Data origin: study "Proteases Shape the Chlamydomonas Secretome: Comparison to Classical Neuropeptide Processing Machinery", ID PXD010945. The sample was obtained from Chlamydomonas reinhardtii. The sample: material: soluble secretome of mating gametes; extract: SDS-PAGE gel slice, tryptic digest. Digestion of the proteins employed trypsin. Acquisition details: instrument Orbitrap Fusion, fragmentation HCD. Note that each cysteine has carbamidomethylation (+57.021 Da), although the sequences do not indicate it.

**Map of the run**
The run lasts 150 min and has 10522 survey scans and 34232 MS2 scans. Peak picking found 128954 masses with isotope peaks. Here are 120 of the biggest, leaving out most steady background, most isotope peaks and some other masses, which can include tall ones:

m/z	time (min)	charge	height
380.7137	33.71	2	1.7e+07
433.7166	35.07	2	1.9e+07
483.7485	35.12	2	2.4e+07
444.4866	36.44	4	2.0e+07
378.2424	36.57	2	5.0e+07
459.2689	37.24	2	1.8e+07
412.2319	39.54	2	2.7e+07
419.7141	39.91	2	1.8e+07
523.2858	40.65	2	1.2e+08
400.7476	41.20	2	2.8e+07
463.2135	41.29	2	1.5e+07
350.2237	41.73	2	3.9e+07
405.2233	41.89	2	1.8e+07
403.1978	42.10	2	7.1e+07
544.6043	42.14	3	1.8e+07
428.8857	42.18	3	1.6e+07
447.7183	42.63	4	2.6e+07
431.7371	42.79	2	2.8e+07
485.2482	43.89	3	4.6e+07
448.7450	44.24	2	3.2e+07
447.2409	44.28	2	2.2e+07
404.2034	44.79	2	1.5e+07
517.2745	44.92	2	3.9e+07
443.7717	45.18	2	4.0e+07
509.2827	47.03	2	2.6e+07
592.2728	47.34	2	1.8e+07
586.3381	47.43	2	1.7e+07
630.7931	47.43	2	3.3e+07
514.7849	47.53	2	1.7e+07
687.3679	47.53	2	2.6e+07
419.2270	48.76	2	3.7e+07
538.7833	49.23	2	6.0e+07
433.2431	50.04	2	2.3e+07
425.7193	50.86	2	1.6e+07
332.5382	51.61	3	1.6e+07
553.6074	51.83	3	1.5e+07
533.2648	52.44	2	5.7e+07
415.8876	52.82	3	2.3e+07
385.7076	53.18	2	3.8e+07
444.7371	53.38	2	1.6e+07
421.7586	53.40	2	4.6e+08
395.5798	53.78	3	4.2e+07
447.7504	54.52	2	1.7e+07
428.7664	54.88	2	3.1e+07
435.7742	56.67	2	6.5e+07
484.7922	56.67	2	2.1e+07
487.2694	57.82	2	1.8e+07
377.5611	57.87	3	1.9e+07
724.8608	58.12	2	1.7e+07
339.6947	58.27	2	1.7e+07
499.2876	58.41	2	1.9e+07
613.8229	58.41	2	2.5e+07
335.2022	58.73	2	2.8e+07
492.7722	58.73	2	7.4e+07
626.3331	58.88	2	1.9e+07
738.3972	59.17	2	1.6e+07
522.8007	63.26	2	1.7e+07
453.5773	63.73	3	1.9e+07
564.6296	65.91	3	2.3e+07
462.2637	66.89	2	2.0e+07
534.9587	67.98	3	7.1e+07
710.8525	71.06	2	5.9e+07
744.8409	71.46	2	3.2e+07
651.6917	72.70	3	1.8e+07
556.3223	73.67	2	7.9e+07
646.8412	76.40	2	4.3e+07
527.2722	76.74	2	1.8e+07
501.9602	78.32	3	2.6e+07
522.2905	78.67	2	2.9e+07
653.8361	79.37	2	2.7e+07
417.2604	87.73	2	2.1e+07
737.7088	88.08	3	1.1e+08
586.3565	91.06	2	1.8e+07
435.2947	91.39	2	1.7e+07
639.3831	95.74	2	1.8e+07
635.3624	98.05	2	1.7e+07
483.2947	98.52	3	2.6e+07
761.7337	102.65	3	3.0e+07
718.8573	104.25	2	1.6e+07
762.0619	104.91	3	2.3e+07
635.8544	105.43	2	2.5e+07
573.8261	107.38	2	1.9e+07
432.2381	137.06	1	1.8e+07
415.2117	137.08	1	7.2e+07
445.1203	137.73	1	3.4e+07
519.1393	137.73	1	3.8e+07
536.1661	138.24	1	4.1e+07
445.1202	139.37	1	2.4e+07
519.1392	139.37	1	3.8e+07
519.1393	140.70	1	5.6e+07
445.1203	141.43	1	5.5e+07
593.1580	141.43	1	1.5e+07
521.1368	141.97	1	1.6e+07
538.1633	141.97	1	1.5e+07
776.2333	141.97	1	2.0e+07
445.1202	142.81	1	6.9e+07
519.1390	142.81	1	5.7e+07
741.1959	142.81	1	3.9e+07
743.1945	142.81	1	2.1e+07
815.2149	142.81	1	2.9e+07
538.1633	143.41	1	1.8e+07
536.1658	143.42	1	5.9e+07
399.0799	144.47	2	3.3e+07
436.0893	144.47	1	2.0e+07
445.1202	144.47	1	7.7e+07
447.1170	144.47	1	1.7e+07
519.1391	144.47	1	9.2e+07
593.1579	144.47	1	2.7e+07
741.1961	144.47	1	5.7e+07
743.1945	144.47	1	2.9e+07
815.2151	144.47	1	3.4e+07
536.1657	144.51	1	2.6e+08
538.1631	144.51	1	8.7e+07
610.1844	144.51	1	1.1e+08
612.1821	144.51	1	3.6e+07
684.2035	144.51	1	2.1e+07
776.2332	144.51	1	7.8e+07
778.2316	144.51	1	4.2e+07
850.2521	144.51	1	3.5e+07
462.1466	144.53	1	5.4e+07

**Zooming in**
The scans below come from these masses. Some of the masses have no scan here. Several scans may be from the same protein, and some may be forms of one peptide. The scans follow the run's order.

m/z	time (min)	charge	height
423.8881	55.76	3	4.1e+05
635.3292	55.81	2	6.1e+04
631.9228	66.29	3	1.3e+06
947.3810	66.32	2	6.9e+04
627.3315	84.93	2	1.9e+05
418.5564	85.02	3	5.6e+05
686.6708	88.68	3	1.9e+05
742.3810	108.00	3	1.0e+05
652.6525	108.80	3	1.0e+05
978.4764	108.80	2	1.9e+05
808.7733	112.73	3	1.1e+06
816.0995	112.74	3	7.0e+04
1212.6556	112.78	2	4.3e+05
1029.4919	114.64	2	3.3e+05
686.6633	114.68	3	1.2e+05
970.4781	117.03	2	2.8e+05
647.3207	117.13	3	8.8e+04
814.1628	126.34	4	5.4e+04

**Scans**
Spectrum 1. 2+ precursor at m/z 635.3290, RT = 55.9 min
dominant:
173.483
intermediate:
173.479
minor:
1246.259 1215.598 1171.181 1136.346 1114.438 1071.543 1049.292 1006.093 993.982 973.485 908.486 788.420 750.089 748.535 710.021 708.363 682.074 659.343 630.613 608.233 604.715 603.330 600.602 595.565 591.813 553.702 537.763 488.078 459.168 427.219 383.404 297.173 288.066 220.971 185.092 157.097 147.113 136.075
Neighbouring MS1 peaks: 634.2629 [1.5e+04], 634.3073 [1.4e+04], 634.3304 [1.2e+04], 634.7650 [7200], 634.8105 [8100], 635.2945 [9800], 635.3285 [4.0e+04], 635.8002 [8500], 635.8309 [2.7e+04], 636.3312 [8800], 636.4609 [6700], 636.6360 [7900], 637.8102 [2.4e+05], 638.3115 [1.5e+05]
Peptide call: SPLEIM[Oxidation]DHALK
Assignment confidence: high
Protein: Uncharacterized protein (CHLRE_12g517150v5, A8J6A7)
Peak assignments: a2 at 157.10, precursor-CH4SO^2+ at 603.33, y8-CH4SO at 908.49, b4 at 427.22, y1 at 147.11, b2 at 185.09, y10^2+ at 591.81

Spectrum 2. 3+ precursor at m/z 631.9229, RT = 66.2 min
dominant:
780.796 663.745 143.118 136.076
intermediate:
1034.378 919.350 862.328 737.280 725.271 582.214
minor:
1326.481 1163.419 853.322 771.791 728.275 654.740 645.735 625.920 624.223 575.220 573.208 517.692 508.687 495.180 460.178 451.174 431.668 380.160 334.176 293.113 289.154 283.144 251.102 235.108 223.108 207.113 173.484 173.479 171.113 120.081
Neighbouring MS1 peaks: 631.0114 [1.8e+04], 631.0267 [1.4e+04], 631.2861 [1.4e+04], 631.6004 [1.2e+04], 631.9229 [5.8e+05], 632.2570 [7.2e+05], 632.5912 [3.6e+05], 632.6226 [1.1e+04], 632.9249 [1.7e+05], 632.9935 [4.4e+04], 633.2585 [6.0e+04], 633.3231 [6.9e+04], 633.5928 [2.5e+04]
Peptide call: GLYSFYEDGHTECCR
Assignment confidence: very high
Protein: Uncharacterized protein (CHLRE_12g517150v5, A8J6A7)
Peak assignments: Y immonium at 136.08, y12^2+ at 780.80, y10^2+ at 663.75, a2 at 143.12, y11^2+ at 737.28, y6 at 862.33, y5 at 725.27, y7 at 919.35, y8 at 1034.38, y9^2+ at 582.21, y4 at 624.22, y9 at 1163.42, F immonium at 120.08, internal-SF-CO at 207.11, y12-H2O^2+ at 771.79, internal-YS-CO at 223.11, y13-H2O^2+ at 853.32, y9-H2O^2+ at 573.21, internal-YS at 251.10, y3 at 495.18, y10-H2O^2+ at 654.74, y8^2+ at 517.69, y7^2+ at 460.18, b3 at 334.18, b2 at 171.11, y11-H2O^2+ at 728.28, y6^2+ at 431.67, y10 at 1326.48, y7-H2O^2+ at 451.17, internal-YE at 293.11, y13^3+ at 575.22, y8-H2O^2+ at 508.69, internal-SF at 235.11, precursor-H2O^3+ at 625.92

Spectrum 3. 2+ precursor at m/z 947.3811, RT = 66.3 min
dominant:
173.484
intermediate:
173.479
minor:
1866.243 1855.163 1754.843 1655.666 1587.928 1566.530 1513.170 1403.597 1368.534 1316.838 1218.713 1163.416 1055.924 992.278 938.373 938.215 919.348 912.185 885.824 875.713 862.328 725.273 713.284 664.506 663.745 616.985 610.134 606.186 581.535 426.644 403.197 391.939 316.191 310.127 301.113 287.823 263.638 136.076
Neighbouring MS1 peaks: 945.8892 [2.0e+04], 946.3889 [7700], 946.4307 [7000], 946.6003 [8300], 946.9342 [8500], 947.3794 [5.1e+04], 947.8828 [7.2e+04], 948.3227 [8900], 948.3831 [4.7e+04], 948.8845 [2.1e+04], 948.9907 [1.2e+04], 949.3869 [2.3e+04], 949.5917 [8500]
The same neutral mass as scan 2, at another charge and at about the same time. Recurring here: scan 2's y5, y6, y7, y9 and y10^2+.
Peptide call: GLYSFYEDGHTECCR
Assignment confidence: high
Protein: Uncharacterized protein (CHLRE_12g517150v5, A8J6A7)
Peak assignments: Y immonium at 136.08, y6 at 862.33, y9 at 1163.42, precursor-H2O^2+ at 938.37, y7 at 919.35, y10^2+ at 663.75, b4-H2O at 403.20, y5 at 725.27

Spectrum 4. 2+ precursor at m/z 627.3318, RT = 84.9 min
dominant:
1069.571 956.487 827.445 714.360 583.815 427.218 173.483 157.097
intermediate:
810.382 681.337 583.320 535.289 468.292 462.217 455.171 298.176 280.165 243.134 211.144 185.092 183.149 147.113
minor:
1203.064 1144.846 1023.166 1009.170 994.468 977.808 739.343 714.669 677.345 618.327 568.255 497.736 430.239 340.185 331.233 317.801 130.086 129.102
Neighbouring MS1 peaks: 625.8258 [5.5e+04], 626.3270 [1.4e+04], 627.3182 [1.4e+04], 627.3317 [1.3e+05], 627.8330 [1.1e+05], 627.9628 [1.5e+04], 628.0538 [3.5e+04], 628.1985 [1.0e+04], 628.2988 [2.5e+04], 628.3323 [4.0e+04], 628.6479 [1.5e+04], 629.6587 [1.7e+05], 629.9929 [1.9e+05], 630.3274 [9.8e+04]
Against scan 1, the neutral mass is about 15.99 Da lighter. The peaks in common include scan 1's b2, b4 and y1. Moved by the same mass, divided by the ion's charge: that scan's y10^2+ to 583.82.
Peptide call: SPLEIMDHALK
Assignment confidence: very high
Protein: Uncharacterized protein (CHLRE_12g517150v5, A8J6A7)
Peak assignments: y8 at 956.49, y7 at 827.45, b4 at 427.22, a2 at 157.10, y6 at 714.36, y10^2+ at 583.82, y9 at 1069.57, b2 at 185.09, y4 at 468.29, b3 at 298.18, y5 at 583.32, y9^2+ at 535.29, internal-PL-CO at 183.15, y1 at 147.11, b8^2+ at 462.22, b3-H2O at 280.17, internal-PL at 211.14, internal-MDHA at 455.17, internal-LE at 243.13, b9 at 994.47, y1-H2O at 129.10, precursor-H2O^2+ at 618.33, y1-NH3 at 130.09, internal-PLE at 340.19, y3 at 331.23, b9^2+ at 497.74

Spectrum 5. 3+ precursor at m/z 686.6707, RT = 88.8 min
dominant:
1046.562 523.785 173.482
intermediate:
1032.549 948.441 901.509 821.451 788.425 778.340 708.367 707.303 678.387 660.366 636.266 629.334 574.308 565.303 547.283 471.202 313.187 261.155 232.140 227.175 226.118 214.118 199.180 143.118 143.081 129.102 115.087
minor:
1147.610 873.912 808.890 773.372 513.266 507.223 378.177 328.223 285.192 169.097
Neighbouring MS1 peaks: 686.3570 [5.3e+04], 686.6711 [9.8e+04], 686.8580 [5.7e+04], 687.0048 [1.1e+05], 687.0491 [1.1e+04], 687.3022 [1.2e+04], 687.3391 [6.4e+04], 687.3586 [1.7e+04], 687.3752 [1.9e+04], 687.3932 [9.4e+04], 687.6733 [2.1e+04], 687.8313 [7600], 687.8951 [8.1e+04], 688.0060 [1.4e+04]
Peptide call: AAAVEAKPDWAGLAAEMDNK
Assignment confidence: very high
Protein: Uncharacterized protein (CHLRE_12g517150v5, A8J6A7)
Peak assignments: y7 at 778.34, y6 at 707.30, b3 at 214.12, y1-H2O at 129.10, a2 at 115.09, b2 at 143.08, y9 at 948.44, y2 at 261.16, b4 at 313.19, y5 at 636.27, y15^2+ at 808.89, y14^2+ at 773.37, b6 at 513.27, y4 at 507.22, a4 at 285.19

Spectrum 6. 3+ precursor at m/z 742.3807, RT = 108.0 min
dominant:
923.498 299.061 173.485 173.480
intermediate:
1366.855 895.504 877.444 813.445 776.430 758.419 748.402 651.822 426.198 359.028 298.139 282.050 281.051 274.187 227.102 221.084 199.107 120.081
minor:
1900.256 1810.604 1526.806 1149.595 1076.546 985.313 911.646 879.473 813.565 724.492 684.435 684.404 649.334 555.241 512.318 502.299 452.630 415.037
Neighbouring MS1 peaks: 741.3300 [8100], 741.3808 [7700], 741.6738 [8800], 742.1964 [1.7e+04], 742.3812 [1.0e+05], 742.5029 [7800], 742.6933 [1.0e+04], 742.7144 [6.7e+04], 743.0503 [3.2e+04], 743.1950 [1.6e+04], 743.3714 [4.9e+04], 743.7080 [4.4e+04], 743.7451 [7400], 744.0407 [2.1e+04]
Peptide call: IRIEYTFPEAQEVM[Oxidation]DLVR
Assignment confidence: very high
Protein: Uncharacterized protein (CHLRE_12g517150v5, A8J6A7)
Peak assignments: b7 at 923.50, y11^2+ at 651.82, y7 at 877.44, b6 at 776.43, a7 at 895.50, F immonium at 120.08, y7-CH4SO at 813.45, internal-PEAQ at 426.20, y6 at 748.40, internal-PEA at 298.14, y2 at 274.19, b6-H2O at 758.42, y5 at 649.33, b9 at 1149.60, y6-CH4SO at 684.40, b4 at 512.32, y9 at 1076.55, internal-PEAQE at 555.24, y4 at 502.30

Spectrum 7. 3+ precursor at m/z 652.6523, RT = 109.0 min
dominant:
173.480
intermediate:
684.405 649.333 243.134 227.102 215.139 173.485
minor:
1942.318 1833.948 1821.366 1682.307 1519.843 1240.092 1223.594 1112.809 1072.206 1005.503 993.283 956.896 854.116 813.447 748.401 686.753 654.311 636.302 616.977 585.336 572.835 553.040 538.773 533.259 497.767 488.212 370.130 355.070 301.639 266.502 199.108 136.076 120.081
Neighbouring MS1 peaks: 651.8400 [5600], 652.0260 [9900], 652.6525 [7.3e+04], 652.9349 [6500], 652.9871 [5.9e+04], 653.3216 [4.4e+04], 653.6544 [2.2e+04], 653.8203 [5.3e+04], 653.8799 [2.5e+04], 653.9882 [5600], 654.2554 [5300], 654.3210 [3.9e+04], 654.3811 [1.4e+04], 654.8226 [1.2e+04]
Relative to scan 6, the neutral mass is about 269.19 Da lighter. Shared peaks include that scan's y5 and y6. Moved by the same mass: that scan's b4 to 243.13 (b2 here), b7 to 654.31 (b5 here).
Peptide call: IEYTFPEAQEVM[Oxidation]DLVR
Assignment confidence: high
Protein: Uncharacterized protein (CHLRE_12g517150v5, A8J6A7)
Peak assignments: a2 at 215.14, y5 at 649.33, y6-CH4SO at 684.41, b2 at 243.13, y6 at 748.40, y7-CH4SO at 813.45, y5-CH4SO at 585.34, y9^2+ at 538.77, Y immonium at 136.08, b5-H2O at 636.30, b5 at 654.31, y8 at 1005.50, F immonium at 120.08

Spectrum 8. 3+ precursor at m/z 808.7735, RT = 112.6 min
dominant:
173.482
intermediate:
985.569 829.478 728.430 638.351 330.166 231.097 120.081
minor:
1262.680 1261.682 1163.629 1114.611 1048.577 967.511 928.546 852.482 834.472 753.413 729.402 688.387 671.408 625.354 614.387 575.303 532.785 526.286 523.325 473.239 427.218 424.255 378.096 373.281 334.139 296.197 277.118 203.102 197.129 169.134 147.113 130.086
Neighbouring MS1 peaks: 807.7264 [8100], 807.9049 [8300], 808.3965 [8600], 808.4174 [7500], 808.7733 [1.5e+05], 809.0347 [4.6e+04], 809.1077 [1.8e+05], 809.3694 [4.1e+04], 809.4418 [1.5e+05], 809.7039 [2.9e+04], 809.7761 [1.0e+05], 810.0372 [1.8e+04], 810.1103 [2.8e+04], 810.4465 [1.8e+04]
Peptide call: TEVPVVQVDPVFEGVTGGPGSLIK
Assignment confidence: very high
Protein: Uncharacterized protein (CHLRE_12g517150v5, A8J6A7)
Peak assignments: y9 at 829.48, b2 at 231.10, y8 at 728.43, internal-PVVQVD at 638.35, y11 at 985.57, b3 at 330.17, F immonium at 120.08, internal-VP at 197.13, y7 at 671.41, internal-VP-CO at 169.13, b6 at 625.35, internal-PVVQ at 424.26, b8-H2O at 834.47, b5 at 526.29, b7 at 753.41, y6 at 614.39, b11 at 1163.63, y12 at 1114.61, internal-FE at 277.12, y10 at 928.55, a2 at 203.10, b8 at 852.48, y13 iso1 at 1262.68, internal-VPV at 296.20, internal-PVVQV at 523.33, internal-FEG at 334.14, y1 at 147.11, b9 at 967.51, y15^2+ at 729.40, internal-PVFE at 473.24, y1-NH3 at 130.09, y13 at 1261.68, b4 at 427.22, y3 at 373.28

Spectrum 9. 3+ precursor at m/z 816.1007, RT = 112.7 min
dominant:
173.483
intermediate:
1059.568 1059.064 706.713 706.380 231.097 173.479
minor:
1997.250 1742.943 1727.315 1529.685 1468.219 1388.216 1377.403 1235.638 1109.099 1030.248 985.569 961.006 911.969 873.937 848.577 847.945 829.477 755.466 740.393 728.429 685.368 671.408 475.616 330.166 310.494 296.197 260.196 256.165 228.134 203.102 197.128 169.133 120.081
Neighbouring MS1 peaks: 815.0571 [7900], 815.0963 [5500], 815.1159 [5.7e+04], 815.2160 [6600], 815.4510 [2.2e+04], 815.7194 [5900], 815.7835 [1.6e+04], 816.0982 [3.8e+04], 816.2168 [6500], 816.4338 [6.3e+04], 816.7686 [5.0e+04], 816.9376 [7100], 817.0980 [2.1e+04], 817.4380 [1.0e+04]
Peptide call: TEVPVVQVDPVFEGVTGGPGSLIK and a sodium ion in place of a proton (+21.982 Da), position not fixed by the fragments
Assignment confidence: low
Protein: Uncharacterized protein (CHLRE_12g517150v5, A8J6A7), if the peptide is right
Peak assignments: b2 at 231.10, y21^3+ iso1 at 706.71, y21^2+ iso1 at 1059.57, y21^2+ at 1059.06, y21^3+ at 706.38, a2 at 203.10, y19^2+ at 961.01, y9 at 829.48, y8 at 728.43, F immonium at 120.08, b3 at 330.17, y2 at 260.20, y15^2+ at 740.39, y7 at 671.41, y11 at 985.57, internal-VPV at 296.20

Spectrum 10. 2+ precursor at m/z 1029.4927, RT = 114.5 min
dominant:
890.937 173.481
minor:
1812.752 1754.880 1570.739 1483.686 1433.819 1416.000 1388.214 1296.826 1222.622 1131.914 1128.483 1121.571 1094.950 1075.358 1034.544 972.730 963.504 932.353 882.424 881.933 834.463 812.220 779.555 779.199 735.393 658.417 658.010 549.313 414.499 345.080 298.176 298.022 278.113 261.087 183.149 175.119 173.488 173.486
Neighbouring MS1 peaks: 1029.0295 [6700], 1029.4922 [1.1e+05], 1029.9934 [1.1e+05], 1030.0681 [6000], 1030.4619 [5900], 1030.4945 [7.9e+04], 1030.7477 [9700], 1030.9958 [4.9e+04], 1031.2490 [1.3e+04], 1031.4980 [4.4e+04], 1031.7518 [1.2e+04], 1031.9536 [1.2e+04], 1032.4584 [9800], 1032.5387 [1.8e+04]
Peptide call: YNPLSNM[Oxidation]TSAEVWNFLR
Assignment confidence: very high
Protein: Uncharacterized protein (CHLRE_12g517150v5, A8J6A7)
Peak assignments: y15^2+ at 890.94, b2 at 278.11, y9 at 1121.57, y5 at 735.39, y13 at 1570.74, y15-NH3^2+ at 882.42, y8 at 1034.54, y7 at 963.50, y6 at 834.46, y10 at 1222.62, internal-PLS at 298.18, y4 at 549.31, y12 at 1483.69, b2-NH3 at 261.09, y1 at 175.12, y15-H2O^2+ at 881.93

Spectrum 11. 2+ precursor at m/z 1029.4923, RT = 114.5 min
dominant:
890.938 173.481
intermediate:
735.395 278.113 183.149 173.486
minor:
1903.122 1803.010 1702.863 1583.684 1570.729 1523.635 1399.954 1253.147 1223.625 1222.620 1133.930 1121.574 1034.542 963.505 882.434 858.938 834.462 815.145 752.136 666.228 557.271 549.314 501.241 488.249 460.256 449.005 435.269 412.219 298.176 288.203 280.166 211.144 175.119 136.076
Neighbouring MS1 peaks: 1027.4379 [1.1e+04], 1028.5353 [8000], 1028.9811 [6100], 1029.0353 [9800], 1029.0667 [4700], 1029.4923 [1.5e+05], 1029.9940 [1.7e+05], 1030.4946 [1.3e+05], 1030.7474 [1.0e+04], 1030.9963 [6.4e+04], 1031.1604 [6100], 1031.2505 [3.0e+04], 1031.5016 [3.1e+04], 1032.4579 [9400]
Same precursor as scan 10 and at about the same time. Shared peaks include that scan's y5, y6, y7, y8, y9, y10, y13 and y15^2+.
Peptide call: YNPLSNM[Oxidation]TSAEVWNFLR
Assignment confidence: very high
Protein: Uncharacterized protein (CHLRE_12g517150v5, A8J6A7)
Peak assignments: y15^2+ at 890.94, b2 at 278.11, y5 at 735.40, internal-PL-CO at 183.15, y9 at 1121.57, y6 at 834.46, y4 at 549.31, y15-CH4SO^2+ at 858.94, y10 iso1 at 1223.63, Y immonium at 136.08, internal-PL at 211.14, y10 at 1222.62, y7 at 963.51, internal-PLS at 298.18, y8 at 1034.54, y1 at 175.12, y2 at 288.20, internal-NPLS at 412.22, b4 at 488.25, a4 at 460.26, internal-PLS-H2O at 280.17, b5-H2O at 557.27, y3 at 435.27, y13 at 1570.73

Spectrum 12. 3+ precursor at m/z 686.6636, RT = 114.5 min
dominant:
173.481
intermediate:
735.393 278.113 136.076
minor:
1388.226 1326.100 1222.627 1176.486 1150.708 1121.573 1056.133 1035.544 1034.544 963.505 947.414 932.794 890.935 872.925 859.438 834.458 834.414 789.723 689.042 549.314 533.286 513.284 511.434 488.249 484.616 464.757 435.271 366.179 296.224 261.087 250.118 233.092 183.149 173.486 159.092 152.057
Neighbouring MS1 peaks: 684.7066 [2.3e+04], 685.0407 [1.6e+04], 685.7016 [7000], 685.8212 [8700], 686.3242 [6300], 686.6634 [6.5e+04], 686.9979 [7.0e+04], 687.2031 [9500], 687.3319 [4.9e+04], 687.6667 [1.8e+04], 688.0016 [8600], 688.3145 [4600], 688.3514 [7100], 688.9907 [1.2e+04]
Same neutral mass as scan 11, at another charge and at about the same time. Shared peaks include scan 11's y4, y5, y6, y7, y8, y9, y10 and y15^2+.
Peptide call: YNPLSNM[Oxidation]TSAEVWNFLR
Assignment confidence: very high
Protein: Uncharacterized protein (CHLRE_12g517150v5, A8J6A7)
Peak assignments: y5 at 735.39, b2 at 278.11, Y immonium at 136.08, y6 at 834.46, y4 at 549.31, W immonium at 159.09, y9 at 1121.57, y7 at 963.51, y15^2+ at 890.94, y3 at 435.27, y8 iso1 at 1035.54, a2 at 250.12, b2-NH3 at 261.09, y8 at 1034.54, b4 at 488.25, y10 at 1222.63

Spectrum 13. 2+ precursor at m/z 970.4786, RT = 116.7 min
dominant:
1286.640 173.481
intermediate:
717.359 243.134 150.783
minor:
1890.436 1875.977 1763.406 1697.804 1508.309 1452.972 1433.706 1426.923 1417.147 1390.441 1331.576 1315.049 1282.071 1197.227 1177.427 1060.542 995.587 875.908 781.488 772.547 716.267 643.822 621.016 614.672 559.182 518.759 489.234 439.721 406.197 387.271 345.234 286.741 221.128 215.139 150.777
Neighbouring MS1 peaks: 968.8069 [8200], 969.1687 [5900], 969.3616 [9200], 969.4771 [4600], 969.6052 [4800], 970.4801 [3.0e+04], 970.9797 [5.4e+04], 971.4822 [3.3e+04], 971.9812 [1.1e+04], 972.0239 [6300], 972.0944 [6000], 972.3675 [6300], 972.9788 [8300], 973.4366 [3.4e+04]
Peptide call: IEYTFPEAQEVMDLVR
Assignment confidence: high
Protein: Uncharacterized protein (CHLRE_12g517150v5, A8J6A7)
Peak assignments: y11 at 1286.64, b2 at 243.13, y12^2+ at 717.36, y3 at 387.27, y12 at 1433.71, y11^2+ at 643.82, b3 at 406.20, a2 at 215.14, y9 at 1060.54, y14 at 1697.80, b4-H2O at 489.23

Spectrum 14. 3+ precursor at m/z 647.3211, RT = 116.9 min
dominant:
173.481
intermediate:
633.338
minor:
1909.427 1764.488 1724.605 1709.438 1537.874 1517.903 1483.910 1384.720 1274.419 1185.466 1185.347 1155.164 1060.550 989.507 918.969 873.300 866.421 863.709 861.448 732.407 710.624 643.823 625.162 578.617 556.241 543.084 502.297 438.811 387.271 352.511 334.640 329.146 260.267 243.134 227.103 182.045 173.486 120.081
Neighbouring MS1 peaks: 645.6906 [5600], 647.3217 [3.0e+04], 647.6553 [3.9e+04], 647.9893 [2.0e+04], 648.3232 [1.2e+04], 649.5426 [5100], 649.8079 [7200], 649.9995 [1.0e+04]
Same neutral mass as scan 13, at another charge and at about the same time. Recurring here: that scan's b2, y3, y9 and y11^2+.
Peptide call: IEYTFPEAQEVMDLVR
Assignment confidence: very high
Protein: Uncharacterized protein (CHLRE_12g517150v5, A8J6A7)
Peak assignments: y5 at 633.34, y7 at 861.45, y3 at 387.27, y4 at 502.30, b2 at 243.13, y6 at 732.41, F immonium at 120.08, y11^2+ at 643.82, y9 at 1060.55, y8 at 989.51, internal-EAQ at 329.15

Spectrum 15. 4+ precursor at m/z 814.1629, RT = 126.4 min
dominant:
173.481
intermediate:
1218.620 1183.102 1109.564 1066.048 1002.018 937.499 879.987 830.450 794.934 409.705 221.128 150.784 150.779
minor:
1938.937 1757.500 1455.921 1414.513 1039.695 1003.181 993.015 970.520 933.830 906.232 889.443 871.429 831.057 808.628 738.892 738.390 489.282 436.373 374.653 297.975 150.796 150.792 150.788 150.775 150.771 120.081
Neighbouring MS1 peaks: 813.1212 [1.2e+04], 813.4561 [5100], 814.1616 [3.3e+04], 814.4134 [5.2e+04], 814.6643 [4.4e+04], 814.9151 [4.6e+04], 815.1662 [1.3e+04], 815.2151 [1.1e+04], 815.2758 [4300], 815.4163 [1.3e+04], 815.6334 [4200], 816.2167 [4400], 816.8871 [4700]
Peptide call: TFGNDVAIAFSGAEDVALIEYAHLTGRPYR
Assignment confidence: high
Protein: Uncharacterized protein (CHLRE_12g517150v5, A8J6A7)
Peak assignments: y20^2+ at 1109.56, y14^2+ at 830.45, y19^2+ at 1066.05, y17^2+ at 1002.02, y16^2+ at 937.50, y22^2+ at 1218.62, y13^2+ at 794.93, y21^2+ at 1183.10, a2 at 221.13, y15^2+ at 879.99, y12^2+ iso1 at 738.89, F immonium at 120.08, y12^2+ at 738.39, b9-H2O at 871.43, b9 at 889.44, y17-H2O^2+ at 993.02

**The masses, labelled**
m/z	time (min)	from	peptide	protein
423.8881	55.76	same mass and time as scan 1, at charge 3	SPLEIM[Oxidation]DHALK	Uncharacterized protein (A8J6A7)
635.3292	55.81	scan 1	SPLEIM[Oxidation]DHALK	Uncharacterized protein (A8J6A7)
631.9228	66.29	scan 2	GLYSFYEDGHTECCR	Uncharacterized protein (A8J6A7)
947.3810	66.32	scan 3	GLYSFYEDGHTECCR	Uncharacterized protein (A8J6A7)
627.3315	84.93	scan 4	SPLEIMDHALK	Uncharacterized protein (A8J6A7)
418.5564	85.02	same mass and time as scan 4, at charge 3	SPLEIMDHALK	Uncharacterized protein (A8J6A7)
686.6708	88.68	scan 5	AAAVEAKPDWAGLAAEMDNK	Uncharacterized protein (A8J6A7)
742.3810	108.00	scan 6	IRIEYTFPEAQEVM[Oxidation]DLVR	Uncharacterized protein (A8J6A7)
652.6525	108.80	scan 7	IEYTFPEAQEVM[Oxidation]DLVR	Uncharacterized protein (A8J6A7)
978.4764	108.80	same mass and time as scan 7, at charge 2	IEYTFPEAQEVM[Oxidation]DLVR	Uncharacterized protein (A8J6A7)
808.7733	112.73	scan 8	TEVPVVQVDPVFEGVTGGPGSLIK	Uncharacterized protein (A8J6A7)
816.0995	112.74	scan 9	TEVPVVQVDPVFEGVTGGPGSLIK with a sodium ion in place of a proton (+21.982 Da); the site is not settled (only a guess)	Uncharacterized protein (A8J6A7), if the peptide is right
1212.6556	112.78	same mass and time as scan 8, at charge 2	TEVPVVQVDPVFEGVTGGPGSLIK	Uncharacterized protein (A8J6A7)
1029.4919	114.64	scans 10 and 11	YNPLSNM[Oxidation]TSAEVWNFLR	Uncharacterized protein (A8J6A7)
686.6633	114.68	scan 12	YNPLSNM[Oxidation]TSAEVWNFLR	Uncharacterized protein (A8J6A7)
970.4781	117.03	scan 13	IEYTFPEAQEVMDLVR	Uncharacterized protein (A8J6A7)
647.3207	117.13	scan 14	IEYTFPEAQEVMDLVR	Uncharacterized protein (A8J6A7)
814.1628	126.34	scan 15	TFGNDVAIAFSGAEDVALIEYAHLTGRPYR	Uncharacterized protein (A8J6A7)

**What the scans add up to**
- Scans 1, 2, 3, 4, 5, 6, 7, 8, 10, 11, 12, 13, 14 and 15: 8 peptides of Uncharacterized protein (CHLRE_12g517150v5, A8J6A7). These scans cover residues 35-95, 121-138, 141-155 and 186-226 of its 413 residues. Scan 9 may belong here too.